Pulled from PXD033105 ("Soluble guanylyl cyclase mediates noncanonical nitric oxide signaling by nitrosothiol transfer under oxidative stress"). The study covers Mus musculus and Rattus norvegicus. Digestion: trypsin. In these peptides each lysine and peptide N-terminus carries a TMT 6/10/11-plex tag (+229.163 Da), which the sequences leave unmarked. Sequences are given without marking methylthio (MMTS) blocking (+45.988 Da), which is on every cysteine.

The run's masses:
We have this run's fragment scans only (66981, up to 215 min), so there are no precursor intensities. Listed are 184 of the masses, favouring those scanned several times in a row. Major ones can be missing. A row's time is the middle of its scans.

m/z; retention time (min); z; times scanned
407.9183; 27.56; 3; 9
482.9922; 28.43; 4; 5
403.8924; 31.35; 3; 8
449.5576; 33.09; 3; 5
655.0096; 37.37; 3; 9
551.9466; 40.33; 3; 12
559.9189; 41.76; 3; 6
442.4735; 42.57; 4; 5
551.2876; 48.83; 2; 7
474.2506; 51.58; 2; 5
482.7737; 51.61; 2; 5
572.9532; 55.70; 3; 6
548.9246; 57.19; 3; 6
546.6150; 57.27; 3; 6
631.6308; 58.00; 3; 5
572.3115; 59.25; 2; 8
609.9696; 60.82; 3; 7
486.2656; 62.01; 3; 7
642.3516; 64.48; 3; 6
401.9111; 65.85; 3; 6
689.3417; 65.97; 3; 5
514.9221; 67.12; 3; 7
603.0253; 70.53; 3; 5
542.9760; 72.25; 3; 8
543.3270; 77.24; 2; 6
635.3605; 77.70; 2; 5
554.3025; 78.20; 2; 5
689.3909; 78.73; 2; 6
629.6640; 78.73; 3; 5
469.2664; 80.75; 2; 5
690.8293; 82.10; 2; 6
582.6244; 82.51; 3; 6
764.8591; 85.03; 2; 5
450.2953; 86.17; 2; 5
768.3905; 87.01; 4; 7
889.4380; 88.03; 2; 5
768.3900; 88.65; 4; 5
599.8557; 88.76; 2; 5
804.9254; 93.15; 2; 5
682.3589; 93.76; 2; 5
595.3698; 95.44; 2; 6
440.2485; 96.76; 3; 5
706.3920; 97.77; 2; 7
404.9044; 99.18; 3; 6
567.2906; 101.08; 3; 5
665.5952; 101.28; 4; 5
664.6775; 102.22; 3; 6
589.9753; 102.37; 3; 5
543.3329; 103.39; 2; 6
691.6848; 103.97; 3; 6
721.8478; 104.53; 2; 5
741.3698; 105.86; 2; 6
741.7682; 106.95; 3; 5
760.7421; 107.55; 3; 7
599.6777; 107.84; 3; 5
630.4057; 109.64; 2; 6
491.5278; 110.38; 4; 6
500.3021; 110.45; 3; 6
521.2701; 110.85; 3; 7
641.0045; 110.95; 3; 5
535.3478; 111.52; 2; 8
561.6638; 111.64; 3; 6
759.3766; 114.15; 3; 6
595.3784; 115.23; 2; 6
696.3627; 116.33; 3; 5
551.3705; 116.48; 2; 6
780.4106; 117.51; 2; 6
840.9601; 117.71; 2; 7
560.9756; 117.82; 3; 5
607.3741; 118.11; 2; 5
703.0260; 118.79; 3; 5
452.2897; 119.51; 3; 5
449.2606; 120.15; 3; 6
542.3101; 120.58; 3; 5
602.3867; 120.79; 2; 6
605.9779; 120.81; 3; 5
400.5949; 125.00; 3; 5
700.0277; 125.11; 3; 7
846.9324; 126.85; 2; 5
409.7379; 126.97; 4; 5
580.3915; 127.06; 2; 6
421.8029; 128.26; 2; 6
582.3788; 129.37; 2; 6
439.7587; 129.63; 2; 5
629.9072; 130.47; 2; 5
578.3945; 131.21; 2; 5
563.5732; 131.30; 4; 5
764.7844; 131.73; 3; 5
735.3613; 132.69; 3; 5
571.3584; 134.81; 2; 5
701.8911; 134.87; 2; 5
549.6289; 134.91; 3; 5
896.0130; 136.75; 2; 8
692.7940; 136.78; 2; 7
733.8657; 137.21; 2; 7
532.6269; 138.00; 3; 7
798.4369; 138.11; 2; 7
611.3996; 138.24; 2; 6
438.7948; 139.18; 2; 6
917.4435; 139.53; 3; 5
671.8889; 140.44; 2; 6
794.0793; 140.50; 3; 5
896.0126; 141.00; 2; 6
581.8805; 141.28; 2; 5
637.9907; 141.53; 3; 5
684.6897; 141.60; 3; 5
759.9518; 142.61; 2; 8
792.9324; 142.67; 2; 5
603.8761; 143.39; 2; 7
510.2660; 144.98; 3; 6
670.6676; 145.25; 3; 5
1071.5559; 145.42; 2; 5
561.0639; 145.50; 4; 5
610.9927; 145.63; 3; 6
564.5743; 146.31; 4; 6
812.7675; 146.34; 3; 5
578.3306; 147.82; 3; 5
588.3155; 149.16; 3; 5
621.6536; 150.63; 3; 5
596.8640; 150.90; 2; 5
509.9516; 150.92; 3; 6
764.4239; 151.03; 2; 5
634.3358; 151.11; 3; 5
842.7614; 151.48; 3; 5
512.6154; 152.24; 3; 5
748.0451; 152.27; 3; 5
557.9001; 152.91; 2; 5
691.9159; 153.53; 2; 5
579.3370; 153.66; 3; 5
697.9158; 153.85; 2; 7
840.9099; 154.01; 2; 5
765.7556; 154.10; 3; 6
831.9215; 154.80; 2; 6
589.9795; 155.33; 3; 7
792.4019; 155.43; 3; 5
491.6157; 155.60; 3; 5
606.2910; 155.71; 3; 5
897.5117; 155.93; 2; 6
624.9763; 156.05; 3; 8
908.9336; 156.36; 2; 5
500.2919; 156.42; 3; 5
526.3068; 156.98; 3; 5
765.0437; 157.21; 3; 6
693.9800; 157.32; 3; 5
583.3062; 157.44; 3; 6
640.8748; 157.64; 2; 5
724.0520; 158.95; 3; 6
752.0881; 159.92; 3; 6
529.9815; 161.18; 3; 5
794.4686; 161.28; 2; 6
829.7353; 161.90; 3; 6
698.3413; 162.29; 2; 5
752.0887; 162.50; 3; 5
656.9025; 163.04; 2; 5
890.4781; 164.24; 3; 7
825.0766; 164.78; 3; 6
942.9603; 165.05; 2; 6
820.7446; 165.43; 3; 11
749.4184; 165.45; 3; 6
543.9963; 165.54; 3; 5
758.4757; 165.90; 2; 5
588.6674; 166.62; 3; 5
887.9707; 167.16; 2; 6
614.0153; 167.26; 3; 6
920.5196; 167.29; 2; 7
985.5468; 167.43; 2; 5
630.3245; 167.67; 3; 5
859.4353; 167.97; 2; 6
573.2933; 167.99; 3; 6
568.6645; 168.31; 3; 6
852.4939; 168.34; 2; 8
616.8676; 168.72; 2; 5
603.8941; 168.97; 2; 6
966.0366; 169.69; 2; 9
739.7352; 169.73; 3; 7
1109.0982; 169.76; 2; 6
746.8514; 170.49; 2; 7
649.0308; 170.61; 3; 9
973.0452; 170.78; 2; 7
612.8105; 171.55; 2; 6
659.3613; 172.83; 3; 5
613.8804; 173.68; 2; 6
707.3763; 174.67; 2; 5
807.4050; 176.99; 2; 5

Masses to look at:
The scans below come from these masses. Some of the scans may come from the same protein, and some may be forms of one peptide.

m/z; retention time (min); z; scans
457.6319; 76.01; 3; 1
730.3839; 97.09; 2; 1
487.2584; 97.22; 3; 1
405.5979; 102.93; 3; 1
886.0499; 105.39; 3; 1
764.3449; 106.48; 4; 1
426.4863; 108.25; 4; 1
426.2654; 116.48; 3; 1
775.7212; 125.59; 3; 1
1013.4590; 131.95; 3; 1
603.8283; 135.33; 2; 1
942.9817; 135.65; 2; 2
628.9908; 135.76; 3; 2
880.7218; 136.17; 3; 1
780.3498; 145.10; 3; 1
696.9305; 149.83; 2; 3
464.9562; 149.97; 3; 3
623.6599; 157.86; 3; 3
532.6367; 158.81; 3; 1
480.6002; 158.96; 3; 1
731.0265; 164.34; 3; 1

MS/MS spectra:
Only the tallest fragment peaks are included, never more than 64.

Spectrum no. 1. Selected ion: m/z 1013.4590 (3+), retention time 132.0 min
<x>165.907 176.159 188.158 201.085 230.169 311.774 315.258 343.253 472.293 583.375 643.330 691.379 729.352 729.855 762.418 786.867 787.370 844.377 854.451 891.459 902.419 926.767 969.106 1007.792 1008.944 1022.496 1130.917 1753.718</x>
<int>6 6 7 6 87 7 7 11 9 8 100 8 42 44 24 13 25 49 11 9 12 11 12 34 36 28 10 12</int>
Possible sequences:
- LERENAEVDGDDDAEEMEAKAED - 0.90
Interpreted peaks:
643.330 b9++
230.169 cleaved tag
844.377 b13++
729.855 b11++ iso1
729.352 b11++
1008.944 b16++
1007.792 precursor-NH3+++
1022.496 y7
787.370 b12++ iso1
762.418 y5
786.867 b12++
1753.718 y14
343.253 b1
854.451 b5-NH3
891.459 y6
472.293 b2
691.379 y4
315.258 a1
201.085 int(AE)

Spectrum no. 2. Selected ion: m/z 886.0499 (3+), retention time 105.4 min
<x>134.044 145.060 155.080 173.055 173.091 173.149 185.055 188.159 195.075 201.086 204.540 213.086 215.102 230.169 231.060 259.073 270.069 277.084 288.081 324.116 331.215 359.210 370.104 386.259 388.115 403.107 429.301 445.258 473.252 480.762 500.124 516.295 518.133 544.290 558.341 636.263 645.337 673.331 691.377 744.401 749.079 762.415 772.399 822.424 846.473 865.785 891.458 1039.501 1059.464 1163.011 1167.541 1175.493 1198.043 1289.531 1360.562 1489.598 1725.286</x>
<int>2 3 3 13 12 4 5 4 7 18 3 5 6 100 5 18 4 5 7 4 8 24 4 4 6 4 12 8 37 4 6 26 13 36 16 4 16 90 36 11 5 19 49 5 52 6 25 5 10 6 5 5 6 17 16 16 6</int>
Compared with scan 1, this peptide measures about 382.23 Da lighter. Recurring here: that scan's y4, y5 and y6.
Possible sequences:
- ENAEVDGDDDAEEM[+15.9949]EAKAED - 0.99
Interpreted peaks:
230.169 cleaved tag
673.331 b4
772.399 b5
473.252 b2
691.377 y4
544.290 b3
516.295 a3
891.458 y6
359.210 b1
762.415 y5
201.086 int(AE)
259.073 int(EM[+15.9949]-H2O)
1289.531 b10
1360.562 b11
558.341 int(EAK)
645.337 a4
1489.598 b12
173.055 int(DG)
173.091 int(AE-CO)
429.301 int(AK)
744.401 y5-H2O
1059.464 b8
445.258 a2
331.215 a1
288.081 int(DGD)
215.102 int(VD)
231.060 int(DD)
1167.541 y8
277.084 int(EM[+15.9949])
403.107 int(DGDD)
145.060 int(DG-CO)
134.044 y1

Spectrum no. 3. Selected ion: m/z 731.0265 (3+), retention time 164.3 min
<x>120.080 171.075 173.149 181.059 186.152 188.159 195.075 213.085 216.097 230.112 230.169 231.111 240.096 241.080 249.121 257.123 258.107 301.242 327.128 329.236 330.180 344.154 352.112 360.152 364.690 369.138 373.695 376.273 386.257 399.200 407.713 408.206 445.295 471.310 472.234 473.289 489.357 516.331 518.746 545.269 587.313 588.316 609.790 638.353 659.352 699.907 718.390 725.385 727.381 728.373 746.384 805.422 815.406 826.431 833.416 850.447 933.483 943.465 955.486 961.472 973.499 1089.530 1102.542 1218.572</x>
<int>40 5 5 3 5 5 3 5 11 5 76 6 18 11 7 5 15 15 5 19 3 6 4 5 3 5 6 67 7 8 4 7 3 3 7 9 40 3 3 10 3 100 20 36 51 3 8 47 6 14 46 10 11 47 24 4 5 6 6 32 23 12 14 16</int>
Possible sequences:
- VGSDASSQQEFTSCLK - 0.99
Interpreted peaks:
588.316 b4
230.169 cleaved tag
376.273 y1
659.352 b5
725.385 y4
826.431 y5
746.384 b6
120.080 Imm-F
489.357 y2
638.353 y3
961.472 b8
833.416 b7
973.499 y6
329.236 b1
240.096 int(QE-H2O)
1218.572 b10
301.242 a1
258.107 int(QE)
728.373 b6-H2O
1102.542 y7
1089.530 b9
216.097 int(SQ)
815.406 b7-H2O
805.422 a7
473.289 b3
718.390 a6
249.121 int(FT)
386.257 b2
955.486 y6-H2O
943.465 b8-H2O
344.154 int(SQQ)
231.111 int(FT-H2O)
257.123 int(QQ)
230.112 int(QE-CO)
933.483 a8
445.295 a3

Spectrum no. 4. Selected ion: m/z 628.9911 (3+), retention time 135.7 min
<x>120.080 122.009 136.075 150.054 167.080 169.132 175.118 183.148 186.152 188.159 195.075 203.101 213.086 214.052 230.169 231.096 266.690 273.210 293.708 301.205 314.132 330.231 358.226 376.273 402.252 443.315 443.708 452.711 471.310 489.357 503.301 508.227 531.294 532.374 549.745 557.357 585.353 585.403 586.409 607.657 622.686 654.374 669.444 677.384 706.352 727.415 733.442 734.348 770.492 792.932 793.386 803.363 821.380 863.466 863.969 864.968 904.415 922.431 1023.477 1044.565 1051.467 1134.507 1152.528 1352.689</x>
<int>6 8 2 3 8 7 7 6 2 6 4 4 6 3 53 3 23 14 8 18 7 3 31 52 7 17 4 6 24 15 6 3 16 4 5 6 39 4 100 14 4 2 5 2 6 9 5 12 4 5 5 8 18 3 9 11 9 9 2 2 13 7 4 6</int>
Possible sequences:
- AGLNCSTETM[+15.9949]PIK - 0.99
Interpreted peaks:
586.409 y3
230.169 cleaved tag
376.273 y1
585.353 b4
358.226 b2
471.310 b3
821.380 b6
301.205 b1
443.315 a3
489.357 y2
273.210 a1
607.657 precursor-CH4SO+++
1051.467 b8
734.348 b5
922.431 b7
904.415 b7-H2O
293.708 y3++
803.363 b6-H2O
1134.507 b9-H2O
557.357 a4
706.352 a5
213.086 int(TE-H2O)
793.386 a6
669.444 y4-CH4SO
733.442 y4
203.101 int(TE-CO)
770.492 y5-CH4SO
231.096 int(TE)
330.231 a2
1023.477 a8
Likely also present: ATEPVISFYDKR (3+, m/z 628.69): y1 175.118, b2 402.252, b3 531.294, y2 532.374, b5 727.415, y6 1044.565, b10 1352.689

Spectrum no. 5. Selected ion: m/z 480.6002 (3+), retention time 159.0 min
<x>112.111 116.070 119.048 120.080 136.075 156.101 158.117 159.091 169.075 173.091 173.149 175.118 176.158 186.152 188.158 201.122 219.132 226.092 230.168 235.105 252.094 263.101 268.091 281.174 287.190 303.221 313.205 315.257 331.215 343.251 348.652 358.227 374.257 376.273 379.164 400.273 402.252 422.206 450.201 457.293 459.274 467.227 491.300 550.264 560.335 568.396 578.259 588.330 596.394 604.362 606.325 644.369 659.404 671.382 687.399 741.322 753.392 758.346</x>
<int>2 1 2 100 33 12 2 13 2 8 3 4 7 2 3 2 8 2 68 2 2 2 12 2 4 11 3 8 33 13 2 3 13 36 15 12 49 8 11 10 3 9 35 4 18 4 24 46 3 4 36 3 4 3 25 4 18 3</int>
Possible sequences:
- TAWVFDDK - 0.99
Interpreted peaks:
120.080 Imm-F
230.168 cleaved tag
402.252 b2
588.330 b3
376.273 y1
606.325 y3
491.300 y2
331.215 b1
687.399 b4
560.335 a3
753.392 y4
159.091 Imm-W
374.257 a2
303.221 a1
659.404 a4
263.101 int(FD)
235.105 int(FD-CO)

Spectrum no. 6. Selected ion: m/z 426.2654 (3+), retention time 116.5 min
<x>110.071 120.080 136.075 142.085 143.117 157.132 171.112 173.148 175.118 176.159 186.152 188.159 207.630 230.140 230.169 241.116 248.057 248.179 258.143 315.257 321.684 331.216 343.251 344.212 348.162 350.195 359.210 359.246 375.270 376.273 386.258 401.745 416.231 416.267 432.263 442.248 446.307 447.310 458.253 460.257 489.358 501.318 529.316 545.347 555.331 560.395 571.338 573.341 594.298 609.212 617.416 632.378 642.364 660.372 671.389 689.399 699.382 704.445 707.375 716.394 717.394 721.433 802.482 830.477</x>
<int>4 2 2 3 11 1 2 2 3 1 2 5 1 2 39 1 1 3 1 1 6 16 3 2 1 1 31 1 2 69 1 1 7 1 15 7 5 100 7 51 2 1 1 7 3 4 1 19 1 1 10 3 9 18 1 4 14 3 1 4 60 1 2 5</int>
Possible sequences:
- ETLSGLAK - 0.99
Interpreted peaks:
447.310 y2
376.273 y1
717.394 b5
460.257 b2
230.169 cleaved tag
359.210 b1
573.341 b3
660.372 b4
331.216 a1
432.263 a2
699.382 b5-H2O
143.117 int(GL-CO)
617.416 y4
642.364 b4-H2O
545.347 a3
442.248 b2-H2O
830.477 b6
560.395 y3
689.399 a5
632.378 a4
704.445 y5
555.331 b3-H2O
344.212 y5-NH3++
802.482 a6
171.112 int(GL)
258.143 int(LSG)
359.246 y1-NH3

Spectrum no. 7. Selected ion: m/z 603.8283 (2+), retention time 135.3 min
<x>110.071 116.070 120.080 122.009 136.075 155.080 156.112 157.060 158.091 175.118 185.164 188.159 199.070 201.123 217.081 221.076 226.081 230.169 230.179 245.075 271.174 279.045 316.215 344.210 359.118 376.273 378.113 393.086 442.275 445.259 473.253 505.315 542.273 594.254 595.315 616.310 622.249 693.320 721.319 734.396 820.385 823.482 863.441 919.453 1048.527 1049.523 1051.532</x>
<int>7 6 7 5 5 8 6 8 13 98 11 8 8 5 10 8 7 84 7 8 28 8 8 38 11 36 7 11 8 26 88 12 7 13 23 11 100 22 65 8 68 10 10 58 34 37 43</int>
Possible sequences:
- NECVVVIR - 0.99
Interpreted peaks:
622.249 b3
175.118 y1
473.253 b2
230.169 cleaved tag
820.385 b5
721.319 b4
919.453 b6
344.210 b1
271.174 y2-NH3
445.259 a2
595.315 precursor-NH3++
693.320 a4
158.091 y1-NH3
594.254 a3
863.441 y7
316.215 a1
279.045 int(EC)
734.396 y6
378.113 int(ECV)

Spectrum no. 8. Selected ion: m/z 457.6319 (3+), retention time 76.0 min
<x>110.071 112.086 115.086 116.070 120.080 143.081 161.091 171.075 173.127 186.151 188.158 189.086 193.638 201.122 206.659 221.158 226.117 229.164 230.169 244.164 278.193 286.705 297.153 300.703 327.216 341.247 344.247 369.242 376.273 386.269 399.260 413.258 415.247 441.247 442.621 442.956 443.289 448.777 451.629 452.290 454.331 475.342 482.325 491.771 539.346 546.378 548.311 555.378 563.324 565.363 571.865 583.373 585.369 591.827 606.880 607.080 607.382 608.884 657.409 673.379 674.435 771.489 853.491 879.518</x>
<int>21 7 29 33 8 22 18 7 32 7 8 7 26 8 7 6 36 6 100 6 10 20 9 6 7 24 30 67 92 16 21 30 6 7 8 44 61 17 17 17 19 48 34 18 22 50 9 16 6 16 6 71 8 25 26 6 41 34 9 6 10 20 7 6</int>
Possible sequences:
- RLTPQAVK - 0.99
Interpreted peaks:
230.169 cleaved tag
376.273 y1
583.373 b3-NH3
546.378 y3
475.342 y2
482.325 b2-NH3
413.258 b5++
193.638 b1++
771.489 y5
448.777 b6++
451.629 precursor-H2O+++
386.269 b1
674.435 y4
657.409 y4-NH3
297.153 int(PQA)
112.086 Imm-R-NH3
879.518 b6-NH3
300.703 b3++

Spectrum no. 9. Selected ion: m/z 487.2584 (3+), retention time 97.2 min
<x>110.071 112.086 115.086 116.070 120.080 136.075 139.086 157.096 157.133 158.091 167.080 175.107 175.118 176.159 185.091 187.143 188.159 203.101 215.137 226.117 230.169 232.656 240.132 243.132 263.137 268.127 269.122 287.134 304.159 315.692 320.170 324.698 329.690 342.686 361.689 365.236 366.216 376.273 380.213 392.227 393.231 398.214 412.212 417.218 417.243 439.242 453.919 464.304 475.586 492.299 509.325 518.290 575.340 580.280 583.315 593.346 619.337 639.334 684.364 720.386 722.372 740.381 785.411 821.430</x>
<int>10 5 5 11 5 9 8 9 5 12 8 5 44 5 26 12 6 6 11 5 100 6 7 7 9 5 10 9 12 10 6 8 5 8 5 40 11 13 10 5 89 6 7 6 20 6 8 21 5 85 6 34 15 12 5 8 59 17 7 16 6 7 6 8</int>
Possible sequences:
- YVM[+15.9949]TTTTLER - 0.99
Interpreted peaks:
230.169 cleaved tag
393.231 b1
492.299 b2
619.337 y5
175.118 y1
365.236 a1
518.290 y4
185.091 int(TT-H2O)
464.304 a2
417.243 y3
639.334 b3
720.386 y6
304.159 y2
187.143 int(TL-CO)
158.091 y1-NH3
215.137 int(TL)
287.134 y2-NH3
136.075 Imm-Y
821.430 y7
243.132 int(LE)
740.381 b4
203.101 int(TT)
722.372 b4-H2O
175.107 int(TT-CO)
112.086 Imm-R-NH3

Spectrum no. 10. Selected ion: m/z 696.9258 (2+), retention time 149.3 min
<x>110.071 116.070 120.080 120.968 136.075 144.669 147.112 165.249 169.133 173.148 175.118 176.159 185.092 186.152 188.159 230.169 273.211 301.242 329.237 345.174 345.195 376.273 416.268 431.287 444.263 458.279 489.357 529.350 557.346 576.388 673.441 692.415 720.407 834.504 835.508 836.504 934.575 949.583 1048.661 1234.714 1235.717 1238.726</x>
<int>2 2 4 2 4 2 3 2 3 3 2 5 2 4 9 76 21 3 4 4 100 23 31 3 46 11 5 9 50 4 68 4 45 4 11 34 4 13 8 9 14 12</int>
Possible sequences:
- DVLYPSLK - 0.99
Interpreted peaks:
345.195 b1
230.169 cleaved tag
673.441 y4
557.346 b3
444.263 b2
720.407 b4
836.504 y5
416.268 a2
376.273 y1
949.583 y6
529.350 a3
1048.661 y7
489.357 y2
576.388 y3
136.075 Imm-Y
692.415 a4
185.092 int(PS)

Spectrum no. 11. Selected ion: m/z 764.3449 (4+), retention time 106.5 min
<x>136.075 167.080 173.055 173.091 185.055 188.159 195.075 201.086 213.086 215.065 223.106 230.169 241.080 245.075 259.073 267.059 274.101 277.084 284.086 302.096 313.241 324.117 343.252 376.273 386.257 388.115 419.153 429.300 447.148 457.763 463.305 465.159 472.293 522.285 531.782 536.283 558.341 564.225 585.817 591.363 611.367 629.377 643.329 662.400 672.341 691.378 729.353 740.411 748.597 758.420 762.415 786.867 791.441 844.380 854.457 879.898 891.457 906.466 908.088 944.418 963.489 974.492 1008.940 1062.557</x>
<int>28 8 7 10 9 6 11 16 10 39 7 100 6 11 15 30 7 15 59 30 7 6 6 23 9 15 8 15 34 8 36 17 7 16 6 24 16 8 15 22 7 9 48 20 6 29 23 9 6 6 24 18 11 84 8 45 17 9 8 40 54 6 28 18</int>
Relative to scan 1, this peptide measures about 16.00 Da heavier. Shared peaks include scan 1's b9++, b11++, b12++, b13++, b16++, y4, y5 and y6.
Possible sequences:
- LERENAEVDGDDDAEEM[+15.9949]EAKAED - 0.99
Interpreted peaks:
230.169 cleaved tag
844.380 b13++
643.329 b9++
879.898 b14++
944.418 b15++
302.096 int(DDA)
691.378 y4
1008.940 b16++
762.415 y5
536.283 b7++
729.353 b11++
786.867 b12++
891.457 y6
558.341 int(EAK)
585.817 b8++
245.075 y2-H2O
740.411 b4-NH3
629.377 int(EAKA)
854.457 b5-NH3
611.367 b3-NH3
472.293 b2
974.492 y7-CH4SO
343.252 b1

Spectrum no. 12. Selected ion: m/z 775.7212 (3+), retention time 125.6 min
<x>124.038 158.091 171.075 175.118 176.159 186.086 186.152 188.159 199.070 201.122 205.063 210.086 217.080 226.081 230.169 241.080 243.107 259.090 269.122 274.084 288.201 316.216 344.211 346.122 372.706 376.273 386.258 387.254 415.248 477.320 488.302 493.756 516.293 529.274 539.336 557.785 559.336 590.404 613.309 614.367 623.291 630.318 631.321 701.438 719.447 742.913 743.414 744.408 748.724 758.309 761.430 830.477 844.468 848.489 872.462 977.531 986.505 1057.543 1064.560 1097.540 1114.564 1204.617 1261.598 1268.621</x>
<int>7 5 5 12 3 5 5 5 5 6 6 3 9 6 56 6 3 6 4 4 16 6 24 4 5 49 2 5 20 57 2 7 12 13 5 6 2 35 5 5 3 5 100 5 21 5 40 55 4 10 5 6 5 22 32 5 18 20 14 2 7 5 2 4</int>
Possible sequences:
- NATDLQNAGM[+15.9949]SEEELTK - 0.99
Interpreted peaks:
631.321 b4
477.320 y2
230.169 cleaved tag
744.408 b5
376.273 y1
590.404 y3
872.462 b6
344.211 b1
848.489 y5
719.447 y4
415.248 b2
1057.543 b8
986.505 b7
1064.560 y7
516.293 b3
217.080 int(TD)
1114.564 b9
316.216 a1
241.080 int(EE-H2O)
830.477 y5-H2O
259.090 int(EE)
205.063 int(GM[+15.9949])
844.468 a6
158.091 int(NA-CO)
977.531 y6
701.438 y4-H2O
387.254 a2
199.070 int(TD-H2O)
186.086 int(NA)
1204.617 y9-CH4SO
613.309 b4-H2O
346.122 int(SEE)
1268.621 y9
243.107 int(QN)
1261.598 b10
488.302 a3
1097.540 b9-NH3

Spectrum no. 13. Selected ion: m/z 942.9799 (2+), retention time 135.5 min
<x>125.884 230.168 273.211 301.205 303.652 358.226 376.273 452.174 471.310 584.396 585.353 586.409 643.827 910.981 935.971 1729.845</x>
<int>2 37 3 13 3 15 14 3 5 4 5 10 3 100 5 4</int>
The same neutral mass as scan 4, in a different charge state and at about the same time. The peaks in common include that scan's b1, b2, b3, b4, y1 and y3.
Possible sequences:
- AGLNCSTETM[+15.9949]PIK - 0.99
Interpreted peaks:
910.981 precursor-CH4SO++
230.168 cleaved tag
358.226 b2
376.273 y1
301.205 b1
586.409 y3
585.353 b4
471.310 b3
273.211 a1

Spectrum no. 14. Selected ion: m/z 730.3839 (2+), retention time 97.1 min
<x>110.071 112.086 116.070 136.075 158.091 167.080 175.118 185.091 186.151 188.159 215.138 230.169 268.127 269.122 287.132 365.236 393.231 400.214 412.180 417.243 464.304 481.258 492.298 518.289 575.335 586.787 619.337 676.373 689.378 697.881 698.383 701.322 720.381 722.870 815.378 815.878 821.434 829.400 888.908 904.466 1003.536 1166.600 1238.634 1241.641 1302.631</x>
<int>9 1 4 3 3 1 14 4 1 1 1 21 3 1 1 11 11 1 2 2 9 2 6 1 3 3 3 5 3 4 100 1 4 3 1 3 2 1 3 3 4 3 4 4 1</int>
Same neutral mass as scan 9, in a different charge state and at about the same time. Shared peaks include that scan's b1, b2, y1, y3, y4, y5, y6 and y7.
Possible sequences:
- YVM[+15.9949]TTTTLER - 0.99
Interpreted peaks:
698.383 precursor-CH4SO++
230.169 cleaved tag
175.118 y1
393.231 b1
365.236 a1
464.304 a2
492.298 b2
1003.536 y9-CH4SO
720.381 y6
904.466 y8-CH4SO
575.335 b3-CH4SO
136.075 Imm-Y
158.091 y1-NH3
619.337 y5
417.243 y3
821.434 y7
400.214 y3-NH3
287.132 y2-NH3
518.289 y4
112.086 Imm-R-NH3

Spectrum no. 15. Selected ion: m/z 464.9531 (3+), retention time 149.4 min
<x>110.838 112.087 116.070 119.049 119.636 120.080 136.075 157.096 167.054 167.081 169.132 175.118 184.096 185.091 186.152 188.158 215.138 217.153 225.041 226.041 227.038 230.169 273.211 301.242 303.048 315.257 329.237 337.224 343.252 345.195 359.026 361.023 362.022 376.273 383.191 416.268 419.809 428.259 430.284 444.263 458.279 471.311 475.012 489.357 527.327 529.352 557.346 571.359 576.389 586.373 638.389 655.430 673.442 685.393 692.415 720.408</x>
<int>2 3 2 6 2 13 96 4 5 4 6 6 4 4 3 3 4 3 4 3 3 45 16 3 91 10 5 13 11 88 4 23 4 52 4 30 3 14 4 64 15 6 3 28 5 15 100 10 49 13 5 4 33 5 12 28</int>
The same neutral mass as scan 10, in a different charge state and at about the same time. Shared peaks include that scan's b1, b2, b3, b4, y1, y2, y3 and y4.
Possible sequences:
- DVLYPSLK - 0.99
Interpreted peaks:
557.346 b3
136.075 Imm-Y
345.195 b1
444.263 b2
376.273 y1
576.389 y3
230.169 cleaved tag
673.442 y4
416.268 a2
720.408 b4
489.357 y2
529.352 a3
337.224 y4++
692.415 a4
655.430 y4-H2O
185.091 int(PS)
167.081 int(PS-H2O)
157.096 int(PS-CO)

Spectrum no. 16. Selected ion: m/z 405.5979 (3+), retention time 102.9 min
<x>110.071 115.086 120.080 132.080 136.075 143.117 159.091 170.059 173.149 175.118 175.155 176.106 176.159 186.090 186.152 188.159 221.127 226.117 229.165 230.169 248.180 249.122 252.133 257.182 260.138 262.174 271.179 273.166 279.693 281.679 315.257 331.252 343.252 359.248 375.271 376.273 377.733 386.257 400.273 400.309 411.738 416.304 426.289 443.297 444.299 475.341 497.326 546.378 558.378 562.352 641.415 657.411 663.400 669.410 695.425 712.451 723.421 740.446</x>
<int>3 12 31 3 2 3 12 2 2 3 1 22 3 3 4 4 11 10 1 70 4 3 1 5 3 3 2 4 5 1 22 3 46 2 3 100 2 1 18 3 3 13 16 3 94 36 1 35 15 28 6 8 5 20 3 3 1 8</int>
Relative to scan 8, the neutral mass is about 156.10 Da lighter. The peaks in common include scan 8's y1, y2 and y3.
Possible sequences:
- LTPQAVK - 0.99
Interpreted peaks:
376.273 y1
444.299 b2
230.169 cleaved tag
343.252 b1
475.341 y2
546.378 y3
315.257 a1
669.410 b4
426.289 b2-H2O
416.304 a2
226.117 int(PQ)
740.446 b5
657.411 y4-NH3
641.415 a4
712.451 a5
377.733 y5-NH3++
359.248 y1-NH3
723.421 b5-NH3

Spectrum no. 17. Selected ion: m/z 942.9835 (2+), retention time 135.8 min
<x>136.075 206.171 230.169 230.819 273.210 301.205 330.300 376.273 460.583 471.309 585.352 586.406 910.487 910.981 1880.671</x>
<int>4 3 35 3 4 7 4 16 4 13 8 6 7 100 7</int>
Same neutral mass as scan 4, in a different charge state and at about the same time. Shared peaks include scan 4's b1, b3, b4, y1 and y3.
Possible sequences:
- AGLNCSTETM[+15.9949]PIK - 0.90
Interpreted peaks:
910.981 precursor-CH4SO++
230.169 cleaved tag
376.273 y1
471.309 b3
585.352 b4
301.205 b1
586.406 y3
273.210 a1

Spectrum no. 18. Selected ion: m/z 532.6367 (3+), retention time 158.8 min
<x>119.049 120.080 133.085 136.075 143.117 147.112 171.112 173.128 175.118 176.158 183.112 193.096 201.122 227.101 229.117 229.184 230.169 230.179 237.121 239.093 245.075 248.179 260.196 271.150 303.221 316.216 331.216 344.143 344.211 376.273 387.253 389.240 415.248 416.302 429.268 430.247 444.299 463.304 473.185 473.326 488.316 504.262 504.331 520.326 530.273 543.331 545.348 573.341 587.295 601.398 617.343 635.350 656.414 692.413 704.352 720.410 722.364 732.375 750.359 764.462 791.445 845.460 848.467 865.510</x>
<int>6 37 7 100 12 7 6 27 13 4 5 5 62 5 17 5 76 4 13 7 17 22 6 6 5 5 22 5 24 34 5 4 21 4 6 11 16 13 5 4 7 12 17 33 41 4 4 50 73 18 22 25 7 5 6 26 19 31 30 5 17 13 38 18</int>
Possible sequences:
- TIEFAGLDGSK - 0.99
Interpreted peaks:
230.169 cleaved tag
573.341 b3
848.467 b6
120.080 Imm-F
376.273 y1
520.326 y3
720.410 b4
635.350 y4
617.343 y4-H2O
331.216 b1
791.445 b5
444.299 b2
463.304 y2
303.221 a1
692.413 a4
545.348 a3
416.302 a2

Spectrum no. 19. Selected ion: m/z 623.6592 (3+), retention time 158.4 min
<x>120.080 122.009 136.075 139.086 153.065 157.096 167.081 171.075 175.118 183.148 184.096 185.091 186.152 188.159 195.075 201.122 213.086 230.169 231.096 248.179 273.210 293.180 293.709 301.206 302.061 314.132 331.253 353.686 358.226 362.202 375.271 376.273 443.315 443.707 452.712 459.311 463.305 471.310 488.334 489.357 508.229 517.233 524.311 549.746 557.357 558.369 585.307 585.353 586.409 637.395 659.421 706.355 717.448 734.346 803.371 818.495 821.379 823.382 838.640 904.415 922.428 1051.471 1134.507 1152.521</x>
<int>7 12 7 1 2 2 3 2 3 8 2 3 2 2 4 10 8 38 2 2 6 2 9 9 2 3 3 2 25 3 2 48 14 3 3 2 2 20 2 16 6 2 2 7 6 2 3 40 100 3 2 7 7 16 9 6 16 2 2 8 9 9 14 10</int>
Relative to scan 13, the neutral mass is about 15.99 Da lighter. Shared peaks include scan 13's b1, b2, b3, b4, y1 and y3.
Possible sequences:
- AGLNCSTETMPIK - 0.99
Interpreted peaks:
586.409 y3
376.273 y1
585.353 b4
230.169 cleaved tag
358.226 b2
471.310 b3
489.357 y2
821.379 b6
734.346 b5
1134.507 b9-H2O
443.315 a3
1152.521 b9
293.709 y3++
803.371 b6-H2O
922.428 b7
1051.471 b8
301.206 b1
904.415 b7-H2O
213.086 int(TE-H2O)
706.355 a5
717.448 y4
818.495 y5
273.210 a1
557.357 a4
231.096 int(TE)

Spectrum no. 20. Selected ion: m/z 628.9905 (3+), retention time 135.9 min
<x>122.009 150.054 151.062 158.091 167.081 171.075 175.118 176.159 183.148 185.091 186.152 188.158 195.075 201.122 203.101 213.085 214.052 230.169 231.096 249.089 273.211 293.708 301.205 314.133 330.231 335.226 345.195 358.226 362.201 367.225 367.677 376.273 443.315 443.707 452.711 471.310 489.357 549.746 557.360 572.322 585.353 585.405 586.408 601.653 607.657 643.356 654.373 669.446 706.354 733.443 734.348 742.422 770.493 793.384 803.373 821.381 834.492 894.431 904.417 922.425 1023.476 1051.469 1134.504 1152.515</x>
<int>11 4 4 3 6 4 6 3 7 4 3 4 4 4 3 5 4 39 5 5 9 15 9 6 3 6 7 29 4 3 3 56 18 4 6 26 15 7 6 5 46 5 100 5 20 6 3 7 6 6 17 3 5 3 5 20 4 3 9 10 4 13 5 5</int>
The same precursor as scan 4 and at about the same time. Shared peaks include scan 4's b6, b7, b8, y1, y2, y3, y3++ and y4.
Possible sequences:
- AGLNCSTETM[+15.9949]PIK - 0.99
Interpreted peaks:
586.408 y3
376.273 y1
585.353 b4
230.169 cleaved tag
358.226 b2
471.310 b3
821.381 b6
607.657 precursor-CH4SO+++
443.315 a3
734.348 b5
489.357 y2
293.708 y3++
1051.469 b8
922.425 b7
904.417 b7-H2O
301.205 b1
273.211 a1
669.446 y4-CH4SO
557.360 a4
706.354 a5
335.226 y4-CH4SO++
733.443 y4
770.493 y5-CH4SO
213.085 int(TE-H2O)
803.373 b6-H2O
1134.504 b9-H2O
249.089 int(TM[+15.9949])
231.096 int(TE)
1152.515 b9
834.492 y5
1023.476 a8
203.101 int(TE-CO)
330.231 a2
793.384 a6
367.225 y4++
894.431 a7

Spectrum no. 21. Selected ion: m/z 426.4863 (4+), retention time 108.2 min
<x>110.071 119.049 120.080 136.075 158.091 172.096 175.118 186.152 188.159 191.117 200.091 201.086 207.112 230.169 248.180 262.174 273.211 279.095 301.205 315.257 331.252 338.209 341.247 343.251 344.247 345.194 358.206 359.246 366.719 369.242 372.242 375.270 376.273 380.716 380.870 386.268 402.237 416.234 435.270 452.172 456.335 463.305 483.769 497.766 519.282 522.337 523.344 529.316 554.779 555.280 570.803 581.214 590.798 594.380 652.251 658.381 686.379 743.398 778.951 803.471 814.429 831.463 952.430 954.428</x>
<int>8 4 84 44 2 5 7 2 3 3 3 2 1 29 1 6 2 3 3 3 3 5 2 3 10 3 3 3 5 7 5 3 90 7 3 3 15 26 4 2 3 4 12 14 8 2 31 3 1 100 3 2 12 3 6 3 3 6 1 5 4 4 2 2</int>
Possible sequences:
- RPGYGAYDAFK - 0.99
Interpreted peaks:
555.280 b8++
376.273 y1
120.080 Imm-F
136.075 Imm-Y
523.344 y2
230.169 cleaved tag
416.234 b6++
497.766 b7++
590.798 b9++
380.716 b5++
262.174 y2++
743.398 b5-NH3
803.471 a6
814.429 b6-NH3
831.463 b6
386.268 b1
686.379 b4-NH3
594.380 y3
279.095 int(YD)
359.246 y1-NH3
522.337 b3-H2O

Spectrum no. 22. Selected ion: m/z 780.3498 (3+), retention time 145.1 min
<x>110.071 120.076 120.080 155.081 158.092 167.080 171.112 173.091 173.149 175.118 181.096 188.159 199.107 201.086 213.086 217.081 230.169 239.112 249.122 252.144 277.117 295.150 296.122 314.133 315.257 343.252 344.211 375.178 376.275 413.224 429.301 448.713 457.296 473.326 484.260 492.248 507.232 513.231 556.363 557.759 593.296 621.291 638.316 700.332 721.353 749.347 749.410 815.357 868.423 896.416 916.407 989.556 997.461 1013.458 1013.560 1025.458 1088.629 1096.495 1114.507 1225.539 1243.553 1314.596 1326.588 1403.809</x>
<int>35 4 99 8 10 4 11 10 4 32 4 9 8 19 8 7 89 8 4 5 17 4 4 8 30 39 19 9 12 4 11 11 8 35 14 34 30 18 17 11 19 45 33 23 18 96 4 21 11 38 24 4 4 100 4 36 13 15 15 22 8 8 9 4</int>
Possible sequences:
- ICEQFEAETPTDSEATHR - 0.99
Interpreted peaks:
1013.458 y9
120.080 Imm-F
749.347 b4
230.169 cleaved tag
621.291 b3
343.252 b1
896.416 b5
1025.458 b6
110.071 Imm-H
492.248 b2
175.118 y1
507.232 y9++
315.257 a1
916.407 y8
700.332 y6
1225.539 b8
815.357 y7
593.296 a3
201.086 int(EA)
721.353 a4
277.117 int(FE)
1096.495 b7
1114.507 y10
484.260 y4
557.759 y10++
171.112 int(TP-CO)
868.423 a5
158.092 y1-NH3
173.091 int(AT)
1326.588 b9
1314.596 y12
199.107 int(TP)
155.081 int(AT-H2O)
314.133 int(PTD)
1243.553 y11
239.112 int(TH)
217.081 int(TD)
997.461 a6
296.122 int(PTD-H2O)
413.224 y3
295.150 y2-NH3
249.122 int(FE-CO)
181.096 int(TP-H2O)

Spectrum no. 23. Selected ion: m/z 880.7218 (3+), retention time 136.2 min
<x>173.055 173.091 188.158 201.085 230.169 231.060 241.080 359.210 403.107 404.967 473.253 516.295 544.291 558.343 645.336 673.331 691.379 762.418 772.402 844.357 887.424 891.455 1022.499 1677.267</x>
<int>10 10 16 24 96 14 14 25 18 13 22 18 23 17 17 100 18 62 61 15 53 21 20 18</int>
Compared with scan 2, the neutral mass is about 15.98 Da lighter. The peaks in common include that scan's b1, b2, b3, b4, b5, y4, y5 and y6.
Possible sequences:
- ENAEVDGDDDAEEMEAKAED - 0.99
Interpreted peaks:
673.331 b4
230.169 cleaved tag
762.418 y5
772.402 b5
887.424 b6
359.210 b1
201.085 int(AE)
544.291 b3
473.253 b2
891.455 y6
1022.499 y7
516.295 a3
403.107 int(DGDD)
691.379 y4
558.343 int(EAK)
645.336 a4
231.060 int(DD)
173.055 int(DG)
173.091 int(AE-CO)

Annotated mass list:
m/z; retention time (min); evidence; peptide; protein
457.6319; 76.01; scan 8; RLTPQAVK; Eif2s1
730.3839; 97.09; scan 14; YVM[+15.9949]TTTTLER; Eif2s1
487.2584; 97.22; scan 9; YVM[+15.9949]TTTTLER; Eif2s1
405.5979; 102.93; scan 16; LTPQAVK; Eif2s1
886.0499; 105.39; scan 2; ENAEVDGDDDAEEM[+15.9949]EAKAED; Eif2s1
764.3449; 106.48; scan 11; LERENAEVDGDDDAEEM[+15.9949]EAKAED; Eif2s1
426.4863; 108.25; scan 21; RPGYGAYDAFK; Eif2s1
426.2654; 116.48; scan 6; ETLSGLAK; Pex19
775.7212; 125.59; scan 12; NATDLQNAGM[+15.9949]SEEELTK; a variant or close relative of Pex19
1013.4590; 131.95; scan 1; LERENAEVDGDDDAEEMEAKAED; Eif2s1
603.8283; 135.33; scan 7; NECVVVIR; Eif2s1
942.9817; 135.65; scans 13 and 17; AGLNCSTETM[+15.9949]PIK; Eif2s1
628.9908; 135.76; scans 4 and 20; AGLNCSTETM[+15.9949]PIK; Eif2s1
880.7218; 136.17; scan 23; ENAEVDGDDDAEEMEAKAED; Eif2s1
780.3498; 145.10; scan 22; ICEQFEAETPTDSEATHR; Pex19
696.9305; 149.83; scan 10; DVLYPSLK; Pex19
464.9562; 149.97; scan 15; DVLYPSLK; Pex19
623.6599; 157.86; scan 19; AGLNCSTETMPIK; Eif2s1
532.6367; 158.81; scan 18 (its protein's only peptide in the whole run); TIEFAGLDGSK; Lrp4 (rests on one peptide)
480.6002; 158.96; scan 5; TAWVFDDK; Eif2s1
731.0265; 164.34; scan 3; VGSDASSQQEFTSCLK; Pex19

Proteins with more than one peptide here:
- Scans 1, 2, 4, 5, 7, 8, 9, 11, 13, 14, 16, 17, 19, 20, 21 and 23: 9 peptides of Eukaryotic translation initiation factor 2 subunit 1 (Eif2s1, P68101, Rattus norvegicus). These scans cover residues 68-75, 134-141, 144-154, 183-190, 214-226, 235-244 and 293-315 of its 315 residues.
- Scans 3, 6, 10, 12, 15 and 22: 5 peptides of Peroxisomal biogenesis factor 19 (Pex19, Q9QYU1, Rattus norvegicus) or of its close relatives.